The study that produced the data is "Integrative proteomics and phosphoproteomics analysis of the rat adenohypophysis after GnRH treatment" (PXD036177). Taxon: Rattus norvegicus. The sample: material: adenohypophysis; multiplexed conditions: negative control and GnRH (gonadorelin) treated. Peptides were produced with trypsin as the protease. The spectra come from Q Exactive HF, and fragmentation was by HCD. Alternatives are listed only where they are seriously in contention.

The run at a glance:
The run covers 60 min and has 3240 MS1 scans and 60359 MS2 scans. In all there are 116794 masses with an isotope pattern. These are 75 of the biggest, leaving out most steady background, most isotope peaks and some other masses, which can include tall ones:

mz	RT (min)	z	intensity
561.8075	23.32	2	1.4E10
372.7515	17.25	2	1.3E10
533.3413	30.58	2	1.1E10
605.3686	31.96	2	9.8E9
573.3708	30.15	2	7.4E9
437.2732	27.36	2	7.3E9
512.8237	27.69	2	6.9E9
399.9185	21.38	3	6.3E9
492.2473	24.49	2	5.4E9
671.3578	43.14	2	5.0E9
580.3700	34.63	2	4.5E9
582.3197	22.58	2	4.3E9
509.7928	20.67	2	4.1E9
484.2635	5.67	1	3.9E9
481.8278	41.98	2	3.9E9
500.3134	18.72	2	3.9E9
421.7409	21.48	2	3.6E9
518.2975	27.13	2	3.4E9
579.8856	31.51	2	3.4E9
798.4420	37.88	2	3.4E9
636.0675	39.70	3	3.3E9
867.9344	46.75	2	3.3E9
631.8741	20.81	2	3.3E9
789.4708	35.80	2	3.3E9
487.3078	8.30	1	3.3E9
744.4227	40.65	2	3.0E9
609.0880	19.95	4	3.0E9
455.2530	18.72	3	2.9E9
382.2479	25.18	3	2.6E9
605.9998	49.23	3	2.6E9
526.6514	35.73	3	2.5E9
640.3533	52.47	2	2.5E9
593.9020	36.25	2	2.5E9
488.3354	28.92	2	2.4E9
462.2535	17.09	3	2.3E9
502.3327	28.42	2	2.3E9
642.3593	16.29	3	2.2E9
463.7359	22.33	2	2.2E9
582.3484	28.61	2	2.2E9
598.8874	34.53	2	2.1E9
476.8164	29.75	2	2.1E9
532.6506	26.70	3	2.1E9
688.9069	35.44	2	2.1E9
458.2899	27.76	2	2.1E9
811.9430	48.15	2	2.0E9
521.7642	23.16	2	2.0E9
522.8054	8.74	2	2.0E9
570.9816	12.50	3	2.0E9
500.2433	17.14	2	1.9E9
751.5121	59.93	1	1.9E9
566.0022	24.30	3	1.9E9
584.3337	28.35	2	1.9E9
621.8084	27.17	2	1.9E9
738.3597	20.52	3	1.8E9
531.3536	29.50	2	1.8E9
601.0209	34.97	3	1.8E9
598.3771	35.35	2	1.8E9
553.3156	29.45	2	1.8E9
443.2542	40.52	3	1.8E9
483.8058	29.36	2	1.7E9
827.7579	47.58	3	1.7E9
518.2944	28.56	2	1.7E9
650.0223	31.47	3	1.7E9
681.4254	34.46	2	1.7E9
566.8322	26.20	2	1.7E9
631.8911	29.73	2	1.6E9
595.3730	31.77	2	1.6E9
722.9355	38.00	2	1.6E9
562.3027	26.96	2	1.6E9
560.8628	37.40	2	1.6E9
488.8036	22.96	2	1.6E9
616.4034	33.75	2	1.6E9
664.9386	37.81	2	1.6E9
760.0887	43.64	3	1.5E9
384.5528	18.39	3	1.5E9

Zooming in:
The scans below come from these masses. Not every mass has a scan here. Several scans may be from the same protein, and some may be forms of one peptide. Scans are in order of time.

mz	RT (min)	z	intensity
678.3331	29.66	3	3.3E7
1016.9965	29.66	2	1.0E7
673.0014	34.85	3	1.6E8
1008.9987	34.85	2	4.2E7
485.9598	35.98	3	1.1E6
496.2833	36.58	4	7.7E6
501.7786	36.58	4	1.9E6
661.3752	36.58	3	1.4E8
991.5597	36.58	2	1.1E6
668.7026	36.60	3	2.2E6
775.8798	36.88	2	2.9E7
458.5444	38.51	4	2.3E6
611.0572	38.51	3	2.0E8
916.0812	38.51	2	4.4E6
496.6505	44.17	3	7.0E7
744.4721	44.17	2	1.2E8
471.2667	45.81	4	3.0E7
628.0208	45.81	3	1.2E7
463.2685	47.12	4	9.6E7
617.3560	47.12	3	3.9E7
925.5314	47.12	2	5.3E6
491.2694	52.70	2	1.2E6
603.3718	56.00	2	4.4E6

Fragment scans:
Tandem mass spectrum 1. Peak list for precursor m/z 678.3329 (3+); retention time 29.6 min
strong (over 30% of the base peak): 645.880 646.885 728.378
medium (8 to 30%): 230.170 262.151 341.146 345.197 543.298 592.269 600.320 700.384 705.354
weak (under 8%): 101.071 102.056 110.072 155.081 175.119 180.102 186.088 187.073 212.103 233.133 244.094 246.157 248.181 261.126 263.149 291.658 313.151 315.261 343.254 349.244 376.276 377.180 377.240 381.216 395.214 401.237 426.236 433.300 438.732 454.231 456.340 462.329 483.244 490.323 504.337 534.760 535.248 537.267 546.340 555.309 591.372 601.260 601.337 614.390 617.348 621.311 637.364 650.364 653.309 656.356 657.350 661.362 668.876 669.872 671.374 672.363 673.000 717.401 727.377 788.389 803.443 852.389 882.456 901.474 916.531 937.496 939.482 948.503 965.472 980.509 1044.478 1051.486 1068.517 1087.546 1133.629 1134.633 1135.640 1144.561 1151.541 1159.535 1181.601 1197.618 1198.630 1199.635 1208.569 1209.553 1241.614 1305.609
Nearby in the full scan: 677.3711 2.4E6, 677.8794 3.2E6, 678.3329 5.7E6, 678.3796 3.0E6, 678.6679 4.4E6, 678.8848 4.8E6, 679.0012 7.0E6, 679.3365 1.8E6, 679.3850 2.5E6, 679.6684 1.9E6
Call: (+229.16)-DPTGQPGGELM(+15.99)LGGTDSR
Estimated confidence: 99%
Source protein: Cathepsin D (Ctsd, P24268)
Marked peaks: y1 +R (175.12) | y2 +S (262.15) | y3 +D (377.18) | y5 +GT (535.25) | y6 +G (592.27) | y7 +L (705.35) | y8 +M(+15.99) (852.39) | y9 +L (965.47) | y9 2+ (483.24) | y11 +GE (1151.54) | y12 +G (1208.57) | y13 +P (1305.61) | y13 2+ (653.31) | b1 +(+229.16)-D (345.20) | b3 +PT (543.30) | b4 +G (600.32) | b5 +Q (728.38) | b7 +PG (882.46) | b8 +G (939.48) | b9 +E (1068.52) | b10 +L (1181.60) | y8-CH4SO (788.39) | y9-CH4SO (901.47) | y11-CH4SO (1087.55) | y12-CH4SO (1144.56) | y13-CH4SO (1241.61) | y13-CH4SO 2+ (621.31) | b9-NH3 (1051.49) | a5 (700.38) | internal PGG (212.10) | internal GGE (244.09) | internal PGGE (341.15) | internal PGGEL (454.23) | Q immonium (101.07) | E immonium (102.06) | tag ion (230.17)

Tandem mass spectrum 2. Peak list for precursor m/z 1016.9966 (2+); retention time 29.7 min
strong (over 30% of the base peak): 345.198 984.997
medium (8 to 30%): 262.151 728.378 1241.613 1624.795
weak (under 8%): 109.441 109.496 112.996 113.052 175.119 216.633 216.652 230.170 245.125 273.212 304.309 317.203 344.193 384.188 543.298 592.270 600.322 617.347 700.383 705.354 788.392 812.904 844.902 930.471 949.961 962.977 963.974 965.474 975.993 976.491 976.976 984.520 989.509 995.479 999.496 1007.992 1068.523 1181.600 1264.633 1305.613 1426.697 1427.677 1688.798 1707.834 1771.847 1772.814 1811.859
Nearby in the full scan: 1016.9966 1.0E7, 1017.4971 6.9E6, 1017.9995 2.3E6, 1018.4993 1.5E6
The same neutral mass as scan 1, in a different charge state and at about the same time. Shared peaks include that scan's b9, b10, y1, y2, y6, y7, y9 and y13.
Call: (+229.16)-DPTGQPGGELM(+15.99)LGGTDSR
Estimated confidence: 99%
Source protein: Cathepsin D (Ctsd, P24268)
Marked peaks: y1 +R (175.12) | y2 +S (262.15) | y6 (592.27) | y7 +L (705.35) | y9 +LM(+15.99) (965.47) | y13 (1305.61) | y17 (1688.80) | y17 2+ (844.90) | b1 +(+229.16)-D (345.20) | b3 +PT (543.30) | b4 +G (600.32) | b5 +Q (728.38) | b9 (1068.52) | b10 +L (1181.60) | b16 (1771.85) | y2-NH3 (245.13) | y8-CH4SO (788.39) | y13-CH4SO (1241.61) | y15-CH4SO (1426.70) | y17-CH4SO (1624.80) | y17-CH4SO 2+ (812.90) | b11-CH4SO (1264.63) | b16-CH4SO (1707.83) | a1 (317.20) | a5 (700.38) | prec-CH4SO 2+ (985.00) | prec-H2O 2+ (1007.99) | internal PTGQ (384.19) | tag ion (230.17)

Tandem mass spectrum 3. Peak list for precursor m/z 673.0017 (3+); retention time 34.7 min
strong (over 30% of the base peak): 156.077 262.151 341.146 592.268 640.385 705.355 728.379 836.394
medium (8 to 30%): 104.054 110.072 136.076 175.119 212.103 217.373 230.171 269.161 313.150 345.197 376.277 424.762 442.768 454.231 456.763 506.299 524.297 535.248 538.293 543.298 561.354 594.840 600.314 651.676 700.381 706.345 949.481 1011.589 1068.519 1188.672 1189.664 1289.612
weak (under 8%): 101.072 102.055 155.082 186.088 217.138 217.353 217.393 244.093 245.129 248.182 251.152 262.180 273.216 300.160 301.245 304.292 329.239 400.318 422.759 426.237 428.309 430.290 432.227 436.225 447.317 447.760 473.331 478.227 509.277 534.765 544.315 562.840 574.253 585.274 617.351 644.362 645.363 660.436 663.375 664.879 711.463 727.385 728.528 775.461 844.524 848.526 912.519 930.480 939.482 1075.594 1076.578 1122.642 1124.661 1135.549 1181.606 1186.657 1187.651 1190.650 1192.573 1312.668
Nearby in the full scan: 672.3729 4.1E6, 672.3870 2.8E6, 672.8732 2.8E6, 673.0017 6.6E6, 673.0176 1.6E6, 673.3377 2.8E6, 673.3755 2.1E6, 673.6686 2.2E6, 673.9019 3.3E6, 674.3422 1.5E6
Against scan 1, this peptide measures about 15.99 Da lighter. Recurring here: scan 1's b8, b9, b10, y1, y2, y5, y6 and y7. Shifted by that mass: scan 1's y8 to 836.39, y9 to 949.48, y11 to 1135.55, y12 to 1192.57, y13 to 1289.61.
Call: (+229.16)-DPTGQPGGELMLGGTDSR
Estimated confidence: 99%
Source protein: Cathepsin D (Ctsd, P24268)
Marked peaks: y1 +R (175.12) | y2 +S (262.15) | y4 +TD (478.23) | y5 +G (535.25) | y6 +G (592.27) | y7 +L (705.36) | y8 +M (836.39) | y9 +L (949.48) | y11 +GE (1135.55) | y12 +G (1192.57) | y13 +P (1289.61) | b1 +(+229.16)-D (345.20) | b3 +PT (543.30) | b4 +G (600.31) | b5 +Q (728.38) | b8 +PGG (939.48) | b9 +E (1068.52) | b10 +L (1181.61) | y6-H2O (574.25) | a5 (700.38) | internal PGG (212.10) | internal GGE (244.09) | internal PGGE (341.15) | internal PGGEL (454.23) | internal PGGELM (585.27) | Q immonium (101.07) | E immonium (102.06) | M immonium (104.05) | tag ion (230.17)

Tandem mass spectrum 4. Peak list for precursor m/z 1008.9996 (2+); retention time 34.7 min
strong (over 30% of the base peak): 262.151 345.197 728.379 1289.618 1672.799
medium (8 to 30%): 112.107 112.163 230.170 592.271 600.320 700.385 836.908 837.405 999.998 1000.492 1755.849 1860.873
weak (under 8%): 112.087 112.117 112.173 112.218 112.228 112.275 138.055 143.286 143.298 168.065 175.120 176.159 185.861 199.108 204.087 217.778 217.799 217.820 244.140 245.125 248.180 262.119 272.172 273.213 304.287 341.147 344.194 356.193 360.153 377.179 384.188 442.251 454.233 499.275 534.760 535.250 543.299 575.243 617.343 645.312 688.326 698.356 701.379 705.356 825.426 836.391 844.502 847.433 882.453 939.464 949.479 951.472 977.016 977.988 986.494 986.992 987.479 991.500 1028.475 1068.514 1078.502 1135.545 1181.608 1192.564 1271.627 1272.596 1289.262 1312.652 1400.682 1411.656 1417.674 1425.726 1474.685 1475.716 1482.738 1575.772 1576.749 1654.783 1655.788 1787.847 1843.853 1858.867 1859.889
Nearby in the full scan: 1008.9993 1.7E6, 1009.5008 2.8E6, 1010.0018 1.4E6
The same neutral mass as scan 3, in a different charge state and at about the same time. Shared peaks include that scan's y5, y6, y7, y8, y9, y11, y12 and y13.
Call: (+229.16)-DPTGQPGGELMLGGTDSR
Estimated confidence: 99%
Source protein: Cathepsin D (Ctsd, P24268)
Marked peaks: y1 +R (175.12) | y2 +S (262.15) | y3 +D (377.18) | y5 +GT (535.25) | y6 +G (592.27) | y7 +L (705.36) | y8 +M (836.39) | y9 +L (949.48) | y11 +GE (1135.55) | y12 +G (1192.56) | y13 +P (1289.62) | y13 2+ (645.31) | y14 +Q (1417.67) | y15 +G (1474.69) | y17 +PT (1672.80) | y17 2+ (836.91) | b1 +(+229.16)-D (345.20) | b2 +P (442.25) | b3 +T (543.30) | b4 +G (600.32) | b5 +Q (728.38) | b6 +P (825.43) | b7 +G (882.45) | b8 +G (939.46) | b9 +E (1068.51) | b10 +L (1181.61) | b11 +M (1312.65) | b12 +L (1425.73) | b13 +G (1482.74) | b16 +GTD (1755.85) | y2-H2O (244.14) | y2-NH3 (245.13) | y3-NH3 (360.15) | y6-NH3 (575.24) | y7-NH3 (688.33) | y13-NH3 (1272.60) | y17-H2O (1654.78) | y17-NH3 (1655.79) | a5 (700.39) | prec-H2O 2+ (1000.00) | prec-NH3 2+ (1000.49) | internal PT (199.11) | internal PGGE (341.15) | internal PTGQ (384.19) | internal PGGEL (454.23) | R-NH3 immonium (112.09) | tag ion (230.17) | y17 2+ isotope (837.41)

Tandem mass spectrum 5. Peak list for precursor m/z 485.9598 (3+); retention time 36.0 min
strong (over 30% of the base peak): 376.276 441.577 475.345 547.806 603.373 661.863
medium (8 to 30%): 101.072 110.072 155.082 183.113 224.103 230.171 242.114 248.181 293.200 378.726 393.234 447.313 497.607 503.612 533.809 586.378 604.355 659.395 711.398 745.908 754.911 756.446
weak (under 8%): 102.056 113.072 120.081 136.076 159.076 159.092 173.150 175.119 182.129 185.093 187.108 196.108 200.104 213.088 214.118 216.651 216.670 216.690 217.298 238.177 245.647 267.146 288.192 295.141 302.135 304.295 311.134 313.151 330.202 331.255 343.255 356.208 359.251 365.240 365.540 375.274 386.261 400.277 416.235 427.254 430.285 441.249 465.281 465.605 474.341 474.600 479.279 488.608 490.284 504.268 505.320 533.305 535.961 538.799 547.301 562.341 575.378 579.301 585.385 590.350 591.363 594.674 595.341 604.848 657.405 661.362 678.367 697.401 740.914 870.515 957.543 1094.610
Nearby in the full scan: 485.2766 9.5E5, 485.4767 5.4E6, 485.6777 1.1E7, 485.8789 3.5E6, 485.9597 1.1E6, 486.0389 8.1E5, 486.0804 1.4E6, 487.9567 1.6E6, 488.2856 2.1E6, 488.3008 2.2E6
Call: (+229.16)-YPIPPPDAK(+229.16)
Estimated confidence: 99%
Source protein: Dual specificity mitogen-activated protein kinase kinase 1 (Map2k1, Q01986) (or a close relative)
Marked peaks: y1 +K(+229.16) (376.28) | y2 +A (447.31) | y3 +D (562.34) | y4 +P (659.40) | y4 2+ (330.20) | y5 +P (756.45) | y5 2+ (378.73) | y6 2+ +P (427.25) | b1 +(+229.16)-Y (393.23) | b2 +P (490.28) | b3 +I (603.37) | y1-NH3 (359.25) | y2-NH3 (430.29) | a1 (365.24) | a3 (575.38) | Y immonium (136.08) | tag ion (230.17)

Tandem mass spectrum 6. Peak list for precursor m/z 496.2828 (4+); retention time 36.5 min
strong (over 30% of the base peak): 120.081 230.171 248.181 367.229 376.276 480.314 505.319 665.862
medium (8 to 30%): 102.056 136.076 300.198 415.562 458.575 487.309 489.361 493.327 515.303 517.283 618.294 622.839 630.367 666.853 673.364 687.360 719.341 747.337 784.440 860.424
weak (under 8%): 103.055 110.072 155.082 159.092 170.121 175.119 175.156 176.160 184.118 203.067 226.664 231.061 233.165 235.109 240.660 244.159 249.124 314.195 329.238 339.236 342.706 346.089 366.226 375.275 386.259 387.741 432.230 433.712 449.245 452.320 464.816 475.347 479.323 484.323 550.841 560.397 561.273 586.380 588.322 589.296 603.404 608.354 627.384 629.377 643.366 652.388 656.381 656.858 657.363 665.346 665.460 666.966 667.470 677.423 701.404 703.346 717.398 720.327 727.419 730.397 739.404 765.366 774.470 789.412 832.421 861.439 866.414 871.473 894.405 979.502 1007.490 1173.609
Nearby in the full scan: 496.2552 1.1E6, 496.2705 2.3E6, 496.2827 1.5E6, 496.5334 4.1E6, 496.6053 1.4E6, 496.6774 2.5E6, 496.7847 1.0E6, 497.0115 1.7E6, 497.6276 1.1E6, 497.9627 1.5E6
Call: (+229.16)-VGELK(+229.16)DDDFEK(+229.16)
Estimated confidence: 99%
Source protein: Dual specificity mitogen-activated protein kinase kinase 1 (Map2k1, Q01986)
Marked peaks: y1 +K(+229.16) (376.28) | y2 +E (505.32) | y3 +F (652.39) | b1 +(+229.16)-V (329.24) | b2 +G (386.26) | b3 +E (515.30) | b5 2+ +LK(+229.16) (493.33) | b6 2+ +D (550.84) | b7 2+ +D (608.35) | b8 2+ +D (665.86) | b9 2+ +F (739.40) | y2-H2O 2+ (244.16) | b5-H2O 2+ (484.32) | b8-H2O 2+ (656.86) | b9-H2O 2+ (730.40) | a3 (487.31) | internal DDD (346.09) | internal LK(+229.16)D (586.38) | internal K(+229.16)DD (588.32) | internal K(+229.16)DDD (703.35) | E immonium (102.06) | F immonium (120.08) | tag ion (230.17) | b8-H2O 2+ isotope (657.36)
Likely interfering peptide: (+229.16)-SEAIATVDDAIR, charge 3, m/z 497.27; its peaks: y1 (175.12) | b3 (517.28) | y5 (589.30) | b4 (630.37) | b5 (701.40) | y7 (789.41) | y11 (1173.61)

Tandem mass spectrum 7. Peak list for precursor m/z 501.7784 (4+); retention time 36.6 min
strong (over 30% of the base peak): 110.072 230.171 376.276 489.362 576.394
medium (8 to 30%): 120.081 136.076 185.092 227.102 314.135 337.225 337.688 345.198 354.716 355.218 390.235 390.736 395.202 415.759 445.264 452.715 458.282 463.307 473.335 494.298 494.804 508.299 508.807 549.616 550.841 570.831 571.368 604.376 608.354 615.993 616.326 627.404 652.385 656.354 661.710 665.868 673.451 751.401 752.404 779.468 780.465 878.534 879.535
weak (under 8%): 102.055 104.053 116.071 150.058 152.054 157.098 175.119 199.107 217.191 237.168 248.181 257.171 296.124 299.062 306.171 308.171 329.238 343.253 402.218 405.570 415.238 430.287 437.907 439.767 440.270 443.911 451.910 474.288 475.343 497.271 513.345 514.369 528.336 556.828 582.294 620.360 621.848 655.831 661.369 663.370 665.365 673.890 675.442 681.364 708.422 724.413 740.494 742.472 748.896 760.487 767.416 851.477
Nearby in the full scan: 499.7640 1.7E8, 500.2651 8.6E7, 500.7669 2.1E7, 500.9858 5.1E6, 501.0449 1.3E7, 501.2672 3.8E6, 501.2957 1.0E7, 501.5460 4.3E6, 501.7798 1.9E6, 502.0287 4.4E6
Compared with scan 6, the neutral mass is about 21.98 Da heavier. Shared peaks include scan 6's b1, b6 2+, b7 2+, b8 2+ and y1.
Call: (+229.16)-VGELK(+229.16)DDDFEK(+229.16) with a sodium ion in place of a proton (+21.982 Da) (unlocalised)
Estimated confidence: 90%
Source protein: Dual specificity mitogen-activated protein kinase kinase 1 (Map2k1, Q01986)
Marked peaks: y1 +K(+229.16) (376.28) | y3 2+ +FE(+21.98) (337.69) | y4 2+ +D (395.20) | y5 2+ +D (452.72) | y8 3+ +LK(+229.16)D (497.27) | b1 +(+229.16)-V (329.24) | b6 2+ (550.84) | b7 2+ +D (608.35) | b8 2+ +D (665.87) | y3-H2O (656.35) | E immonium (102.06) | F immonium (120.08) | tag ion (230.17)

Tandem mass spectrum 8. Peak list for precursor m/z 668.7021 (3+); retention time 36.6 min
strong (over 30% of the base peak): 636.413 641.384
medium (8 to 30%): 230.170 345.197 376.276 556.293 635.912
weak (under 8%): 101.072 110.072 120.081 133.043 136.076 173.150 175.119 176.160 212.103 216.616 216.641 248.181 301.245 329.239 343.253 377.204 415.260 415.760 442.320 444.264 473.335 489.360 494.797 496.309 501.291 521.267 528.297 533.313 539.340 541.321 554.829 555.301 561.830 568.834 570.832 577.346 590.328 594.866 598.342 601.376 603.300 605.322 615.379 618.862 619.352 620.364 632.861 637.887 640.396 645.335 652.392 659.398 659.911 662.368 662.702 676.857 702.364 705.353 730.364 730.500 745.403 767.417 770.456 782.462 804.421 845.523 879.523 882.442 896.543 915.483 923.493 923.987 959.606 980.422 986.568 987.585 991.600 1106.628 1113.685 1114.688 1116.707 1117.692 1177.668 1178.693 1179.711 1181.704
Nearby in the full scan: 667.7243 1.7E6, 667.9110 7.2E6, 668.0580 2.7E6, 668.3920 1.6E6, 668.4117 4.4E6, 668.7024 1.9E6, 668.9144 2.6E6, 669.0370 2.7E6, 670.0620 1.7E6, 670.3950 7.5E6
Call: (+229.16)-VGELK(+229.16)DDDFEK(+229.16), carrying a sodium ion in place of a proton (+21.982 Da) at an undetermined site
Estimated confidence: 40%
Source protein: Dual specificity mitogen-activated protein kinase kinase 1 (Map2k1, Q01986), if the peptide is right
Marked peaks: y1 +K(+229.16) (376.28) | y3 +FE (652.39) | y4 +D (767.42) | y5 +D (882.44) | y8 2+ +LK(+229.16)D(+21.98) (745.40) | b1 +(+229.16)-V (329.24) | b6 2+ (561.83) | b7 2+ +D (619.35) | b8 2+ +D (676.86) | a1 (301.25) | prec-H2O 3+ (662.70) | F immonium (120.08) | tag ion (230.17)

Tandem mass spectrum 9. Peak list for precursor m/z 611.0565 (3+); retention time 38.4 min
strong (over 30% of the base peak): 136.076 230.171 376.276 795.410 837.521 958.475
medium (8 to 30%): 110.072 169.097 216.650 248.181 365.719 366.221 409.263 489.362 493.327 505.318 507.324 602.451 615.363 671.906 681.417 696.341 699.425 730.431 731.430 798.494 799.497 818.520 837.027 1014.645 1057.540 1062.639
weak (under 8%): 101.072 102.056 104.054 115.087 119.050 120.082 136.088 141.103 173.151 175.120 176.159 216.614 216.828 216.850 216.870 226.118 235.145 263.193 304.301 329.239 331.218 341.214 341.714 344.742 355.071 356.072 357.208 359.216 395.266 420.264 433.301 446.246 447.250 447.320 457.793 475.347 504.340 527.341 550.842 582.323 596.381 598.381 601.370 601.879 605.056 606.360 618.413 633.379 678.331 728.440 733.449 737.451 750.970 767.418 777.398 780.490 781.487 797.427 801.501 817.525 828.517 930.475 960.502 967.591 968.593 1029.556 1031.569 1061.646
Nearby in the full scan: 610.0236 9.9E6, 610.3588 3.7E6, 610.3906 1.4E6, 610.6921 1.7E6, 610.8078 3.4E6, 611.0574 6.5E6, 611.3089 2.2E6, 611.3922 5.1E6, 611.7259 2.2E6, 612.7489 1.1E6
Call: (+229.16)-TK(+229.16)EPVSELLK(+229.16)
Estimated confidence: 99%
Source protein: Cathepsin D (Ctsd, P24268)
Marked peaks: y1 +K(+229.16) (376.28) | y2 +L (489.36) | y3 +L (602.45) | y5 +SE (818.52) | y7 +PV (1014.65) | y9 2+ +K(+229.16)E (750.97) | b1 +(+229.16)-T (331.22) | b2 2+ +K(+229.16) (344.74) | b3 +E (817.53) | b3 2+ (409.26) | b4 2+ +P (457.79) | b5 2+ +V (507.32) | b6 2+ +S (550.84) | b7 2+ +E (615.36) | b8 2+ +L (671.91) | b9 2+ +L (728.44) | y5-NH3 (801.50) | b7-H2O 2+ (606.36) | prec-H2O 3+ (605.06) | E immonium (102.06) | tag ion (230.17)

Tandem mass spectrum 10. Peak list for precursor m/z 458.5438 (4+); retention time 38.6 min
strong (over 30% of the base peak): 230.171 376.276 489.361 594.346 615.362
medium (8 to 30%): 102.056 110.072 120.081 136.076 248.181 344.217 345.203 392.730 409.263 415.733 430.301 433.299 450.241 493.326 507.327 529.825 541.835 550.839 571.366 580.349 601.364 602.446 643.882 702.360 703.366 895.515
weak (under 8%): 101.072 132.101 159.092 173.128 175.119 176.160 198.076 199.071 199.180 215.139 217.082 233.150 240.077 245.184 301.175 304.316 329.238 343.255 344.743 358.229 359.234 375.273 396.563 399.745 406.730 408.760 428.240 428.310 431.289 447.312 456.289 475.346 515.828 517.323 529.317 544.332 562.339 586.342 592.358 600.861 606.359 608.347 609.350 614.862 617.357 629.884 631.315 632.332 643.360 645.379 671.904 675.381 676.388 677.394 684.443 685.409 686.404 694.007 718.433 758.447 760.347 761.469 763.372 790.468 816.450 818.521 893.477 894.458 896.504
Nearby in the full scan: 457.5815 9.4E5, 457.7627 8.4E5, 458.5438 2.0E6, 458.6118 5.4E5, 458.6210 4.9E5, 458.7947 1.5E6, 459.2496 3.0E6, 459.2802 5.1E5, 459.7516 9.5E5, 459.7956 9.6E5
The same neutral mass as scan 9, at another charge and at about the same time. Recurring here: that scan's b5 2+, b6 2+, b7 2+, b8 2+, y1, y2, y3 and y5.
Call: (+229.16)-TK(+229.16)EPVSELLK(+229.16)
Estimated confidence: 95%
Source protein: Cathepsin D (Ctsd, P24268)
Marked peaks: y1 +K(+229.16) (376.28) | y2 +L (489.36) | y2 2+ (245.18) | y3 +L (602.45) | y5 +SE (818.52) | b2 2+ +(+229.16)-TK(+229.16) (344.74) | b3 2+ +E (409.26) | b5 2+ +PV (507.33) | b6 2+ +S (550.84) | b7 2+ +E (615.36) | b8 2+ +L (671.90) | b6-H2O 2+ (541.84) | b7-H2O 2+ (606.36) | E immonium (102.06) | tag ion (230.17)

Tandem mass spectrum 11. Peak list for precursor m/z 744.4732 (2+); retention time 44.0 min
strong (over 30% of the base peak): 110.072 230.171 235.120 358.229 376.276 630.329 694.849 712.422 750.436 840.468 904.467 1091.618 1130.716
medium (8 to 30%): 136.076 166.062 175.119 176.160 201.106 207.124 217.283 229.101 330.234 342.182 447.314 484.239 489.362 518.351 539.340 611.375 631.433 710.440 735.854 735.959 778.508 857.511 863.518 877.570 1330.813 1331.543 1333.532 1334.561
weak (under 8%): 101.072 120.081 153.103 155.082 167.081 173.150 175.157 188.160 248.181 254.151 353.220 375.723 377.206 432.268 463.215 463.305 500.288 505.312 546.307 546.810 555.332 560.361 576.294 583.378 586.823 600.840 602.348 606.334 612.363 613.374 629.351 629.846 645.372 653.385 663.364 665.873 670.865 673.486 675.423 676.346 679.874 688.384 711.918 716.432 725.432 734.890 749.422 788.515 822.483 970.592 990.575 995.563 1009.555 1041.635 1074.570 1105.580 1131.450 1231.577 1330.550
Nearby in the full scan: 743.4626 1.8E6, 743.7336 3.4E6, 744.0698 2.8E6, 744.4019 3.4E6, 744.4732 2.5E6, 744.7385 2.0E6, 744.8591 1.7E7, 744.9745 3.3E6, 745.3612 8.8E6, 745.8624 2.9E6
Call: (+229.16)-QPGVVFIAAK(+229.16)
Estimated confidence: 99%
Source protein: Cathepsin D (Ctsd, P24268)
Marked peaks: y1 +K(+229.16) (376.28) | y2 +A (447.31) | y3 +A (518.35) | y4 +I (631.43) | y5 +F (778.51) | y6 +V (877.57) | y9 +PGV (1130.72) | b1 +(+229.16)-Q (358.23) | b4 +PGV (611.38) | b5 +V (710.44) | b6 +F (857.51) | b7 +I (970.59) | b8 +A (1041.64) | a1 (330.23) | a4 (583.38) | prec-NH3 2+ (735.96) | internal PGV (254.15) | internal PGVV (353.22) | internal PGVVF (500.29) | internal PGVVFI (613.37) | Q immonium (101.07) | F immonium (120.08) | tag ion (230.17)
Likely interfering peptide: (+229.16)-M(+15.99)LEGLDPHPMLPNYK(+229.16), charge 3, m/z 743.73; its peaks: y2 (539.34) | y3 (653.39) | y4 (750.44) | y5 (863.52) | b6 (904.47) | y7 (1091.62)

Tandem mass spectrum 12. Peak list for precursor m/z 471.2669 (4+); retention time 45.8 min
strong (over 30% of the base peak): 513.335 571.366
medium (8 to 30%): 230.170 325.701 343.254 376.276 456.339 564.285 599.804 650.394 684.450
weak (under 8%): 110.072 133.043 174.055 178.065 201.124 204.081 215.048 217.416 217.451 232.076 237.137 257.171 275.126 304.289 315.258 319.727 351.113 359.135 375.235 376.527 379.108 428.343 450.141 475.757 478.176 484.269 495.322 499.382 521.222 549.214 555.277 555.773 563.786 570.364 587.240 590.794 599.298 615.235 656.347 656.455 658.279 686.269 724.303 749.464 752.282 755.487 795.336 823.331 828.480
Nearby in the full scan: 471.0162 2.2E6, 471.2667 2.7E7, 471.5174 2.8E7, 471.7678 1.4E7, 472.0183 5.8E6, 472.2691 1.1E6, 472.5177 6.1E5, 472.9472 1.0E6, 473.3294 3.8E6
Call: (+229.16)-LLDIAC(+57.02)W(+31.99)VHHK(+229.16)
Estimated confidence: 90%
Source protein: Cathepsin D (Ctsd, P24268)
Marked peaks: y1 +K(+229.16) (376.28) | y2 +H (513.34) | y2 2+ (257.17) | y3 +H (650.39) | y3 2+ (325.70) | y4 +V (749.46) | y4 2+ (375.24) | y5 2+ +W(+31.99) (484.27) | y6 2+ +C(+57.02) (564.29) | y6 3+ (376.53) | y7 2+ +A (599.80) | y8 2+ +I (656.35) | b1 +(+229.16)-L (343.25) | b2 +L (456.34) | b3 +D (571.37) | b4 +I (684.45) | b5 +A (755.49) | y2-H2O (495.32) | y5-NH3 2+ (475.76) | y6-NH3 2+ (555.77) | a1 (315.26) | a2 (428.34) | a4 (656.46) | internal AC(+57.02)-CO (204.08) | internal AC(+57.02) (232.08) | internal VH (237.14) | internal HH (275.13) | internal C(+57.02)W(+31.99)-CO (351.11) | internal C(+57.02)W(+31.99) (379.11) | internal C(+57.02)W(+31.99)V (478.18) | internal AC(+57.02)W(+31.99)V (549.21) | internal C(+57.02)W(+31.99)VH (615.24) | H immonium (110.07) | C(cam) immonium (133.04) | tag ion (230.17)

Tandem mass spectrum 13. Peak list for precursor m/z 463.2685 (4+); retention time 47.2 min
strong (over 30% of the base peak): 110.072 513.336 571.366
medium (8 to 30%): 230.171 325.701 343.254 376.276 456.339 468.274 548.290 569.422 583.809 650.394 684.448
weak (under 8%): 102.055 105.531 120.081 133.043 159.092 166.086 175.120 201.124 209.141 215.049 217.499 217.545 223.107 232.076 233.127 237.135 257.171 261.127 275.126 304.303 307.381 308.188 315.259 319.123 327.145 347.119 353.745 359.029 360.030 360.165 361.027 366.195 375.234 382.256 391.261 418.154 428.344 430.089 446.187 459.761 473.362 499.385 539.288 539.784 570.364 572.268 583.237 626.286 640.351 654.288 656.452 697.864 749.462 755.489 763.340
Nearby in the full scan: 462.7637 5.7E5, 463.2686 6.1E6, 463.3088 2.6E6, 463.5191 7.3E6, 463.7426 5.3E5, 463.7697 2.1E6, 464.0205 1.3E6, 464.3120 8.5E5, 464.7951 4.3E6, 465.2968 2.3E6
Compared with scan 12, this peptide measures about 31.99 Da lighter. Recurring here: scan 12's b5, y1, y2, y2 2+, y3, y3 2+, y4 and y4 2+. Shifted by that mass, divided by the ion's charge: scan 12's y5 2+ to 468.27, y6 2+ to 548.29, y7 2+ to 583.81, y8 2+ to 640.35.
Call: (+229.16)-LLDIAC(+57.02)WVHHK(+229.16)
Estimated confidence: 99%
Source protein: Cathepsin D (Ctsd, P24268)
Marked peaks: y1 +K(+229.16) (376.28) | y2 +H (513.34) | y2 2+ (257.17) | y3 +H (650.39) | y3 2+ (325.70) | y4 +V (749.46) | y4 2+ (375.23) | y5 2+ +W (468.27) | y6 2+ +C(+57.02) (548.29) | y7 2+ +A (583.81) | y8 2+ +I (640.35) | y9 2+ +D (697.86) | b1 +(+229.16)-L (343.25) | b2 +L (456.34) | b3 +D (571.37) | b4 +I (684.45) | b5 +A (755.49) | y5-NH3 2+ (459.76) | a1 (315.26) | a2 (428.34) | a4 (656.45) | internal VH-CO (209.14) | internal AC(+57.02) (232.08) | internal VH (237.14) | internal HH (275.13) | internal C(+57.02)W-CO (319.12) | internal C(+57.02)W (347.12) | internal AC(+57.02)W (418.15) | internal C(+57.02)WV (446.19) | H immonium (110.07) | C(cam) immonium (133.04) | W immonium (159.09) | tag ion (230.17)

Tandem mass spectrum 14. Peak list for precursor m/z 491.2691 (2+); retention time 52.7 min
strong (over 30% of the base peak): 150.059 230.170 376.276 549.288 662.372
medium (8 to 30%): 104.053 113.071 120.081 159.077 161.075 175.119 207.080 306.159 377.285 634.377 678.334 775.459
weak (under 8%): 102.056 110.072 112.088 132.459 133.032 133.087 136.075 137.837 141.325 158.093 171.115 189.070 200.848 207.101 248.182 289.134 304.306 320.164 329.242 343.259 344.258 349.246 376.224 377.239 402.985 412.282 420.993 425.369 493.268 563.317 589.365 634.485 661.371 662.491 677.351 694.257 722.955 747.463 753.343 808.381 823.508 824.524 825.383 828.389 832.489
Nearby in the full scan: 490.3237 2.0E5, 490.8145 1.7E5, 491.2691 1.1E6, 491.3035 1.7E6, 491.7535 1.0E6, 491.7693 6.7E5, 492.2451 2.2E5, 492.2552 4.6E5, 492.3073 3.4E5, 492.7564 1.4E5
Call: (+229.16)-FDGILGM
Estimated confidence: 95%
Source protein: Cathepsin D (Ctsd, P24268)
Marked peaks: y1 +M (150.06) | y2 +G (207.08) | y3 +L (320.16) | b1 +(+229.16)-F (377.24) | b3 +DG (549.29) | b4 +I (662.37) | b5 +L (775.46) | y2-H2O (189.07) | a1 (349.25) | a4 (634.38) | a5 (747.46) | M immonium (104.05) | F immonium (120.08) | tag ion (230.17)

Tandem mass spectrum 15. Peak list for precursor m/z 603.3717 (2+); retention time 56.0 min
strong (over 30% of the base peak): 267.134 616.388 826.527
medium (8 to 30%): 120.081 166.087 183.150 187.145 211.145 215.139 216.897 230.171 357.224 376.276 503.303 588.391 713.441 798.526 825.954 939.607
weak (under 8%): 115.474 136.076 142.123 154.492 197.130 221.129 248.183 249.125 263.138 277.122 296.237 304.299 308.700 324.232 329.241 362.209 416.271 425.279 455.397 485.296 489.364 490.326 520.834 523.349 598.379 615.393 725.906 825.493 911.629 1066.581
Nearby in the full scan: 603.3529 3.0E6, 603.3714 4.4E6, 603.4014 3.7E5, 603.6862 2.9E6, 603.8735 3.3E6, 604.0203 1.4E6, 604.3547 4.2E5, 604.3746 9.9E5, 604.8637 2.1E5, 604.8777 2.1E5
Call: (+229.16)-VSSLPIITF
Estimated confidence: 99%
Source protein: Cathepsin D (Ctsd, P24268)
Marked peaks: y1 +F (166.09) | y2 +T (267.13) | b1 +(+229.16)-V (329.24) | b2 +S (416.27) | b3 +S (503.30) | b4 +L (616.39) | b5 +P (713.44) | b6 +I (826.53) | b7 +I (939.61) | y2-H2O (249.13) | y3-H2O (362.21) | b3-H2O (485.30) | b4-H2O (598.38) | a4 (588.39) | a6 (798.53) | internal LP-CO (183.15) | internal IT-CO (187.15) | internal IT-H2O (197.13) | internal LP (211.15) | internal IT (215.14) | internal PIIT (425.28) | F immonium (120.08) | tag ion (230.17)

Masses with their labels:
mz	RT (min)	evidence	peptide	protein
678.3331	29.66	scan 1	(+229.16)-DPTGQPGGELM(+15.99)LGGTDSR	Ctsd
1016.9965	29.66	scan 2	(+229.16)-DPTGQPGGELM(+15.99)LGGTDSR	Ctsd
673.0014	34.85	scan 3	(+229.16)-DPTGQPGGELMLGGTDSR	Ctsd
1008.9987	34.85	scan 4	(+229.16)-DPTGQPGGELMLGGTDSR	Ctsd
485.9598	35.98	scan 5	(+229.16)-YPIPPPDAK(+229.16)	Map2k1 (or a close relative)
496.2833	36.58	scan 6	(+229.16)-VGELK(+229.16)DDDFEK(+229.16)	Map2k1
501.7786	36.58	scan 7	(+229.16)-VGELK(+229.16)DDDFEK(+229.16) and a sodium ion in place of a proton (+21.982 Da), position not fixed by the fragments	Map2k1
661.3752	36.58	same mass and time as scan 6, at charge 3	(+229.16)-VGELK(+229.16)DDDFEK(+229.16)	Map2k1
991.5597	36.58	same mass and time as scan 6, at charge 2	(+229.16)-VGELK(+229.16)DDDFEK(+229.16)	Map2k1
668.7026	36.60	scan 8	(+229.16)-VGELK(+229.16)DDDFEK(+229.16) + a sodium ion in place of a proton (+21.982 Da) (site open) (only a guess)	Map2k1, if the peptide is right
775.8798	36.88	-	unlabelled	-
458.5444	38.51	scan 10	(+229.16)-TK(+229.16)EPVSELLK(+229.16)	Ctsd
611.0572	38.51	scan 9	(+229.16)-TK(+229.16)EPVSELLK(+229.16)	Ctsd
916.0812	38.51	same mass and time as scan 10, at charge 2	(+229.16)-TK(+229.16)EPVSELLK(+229.16)	Ctsd
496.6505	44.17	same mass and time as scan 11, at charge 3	(+229.16)-QPGVVFIAAK(+229.16)	Ctsd
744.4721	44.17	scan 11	(+229.16)-QPGVVFIAAK(+229.16)	Ctsd
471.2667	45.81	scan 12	(+229.16)-LLDIAC(+57.02)W(+31.99)VHHK(+229.16)	Ctsd
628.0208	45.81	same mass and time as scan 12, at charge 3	(+229.16)-LLDIAC(+57.02)W(+31.99)VHHK(+229.16)	Ctsd
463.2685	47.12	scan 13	(+229.16)-LLDIAC(+57.02)WVHHK(+229.16)	Ctsd
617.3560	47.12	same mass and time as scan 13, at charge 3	(+229.16)-LLDIAC(+57.02)WVHHK(+229.16)	Ctsd
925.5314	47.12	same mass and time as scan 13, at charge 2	(+229.16)-LLDIAC(+57.02)WVHHK(+229.16)	Ctsd
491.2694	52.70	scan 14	(+229.16)-FDGILGM	Ctsd
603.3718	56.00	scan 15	(+229.16)-VSSLPIITF	Ctsd

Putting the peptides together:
- Scans 1, 2, 3, 4, 9, 10, 11, 12, 13, 14 and 15: 6 peptides of Cathepsin D (Ctsd, P24268). These scans cover residues 63-72, 112-122, 180-196, 231-248 and 327-335 of its 407 residues.
- Scans 5, 6 and 7: 2 peptides of Dual specificity mitogen-activated protein kinase kinase 1 (Map2k1, Q01986). These scans cover residues 60-70 and 261-269 of its 393 residues. 1 of the peptides could also come from a close relative. Scan 8 may belong here too.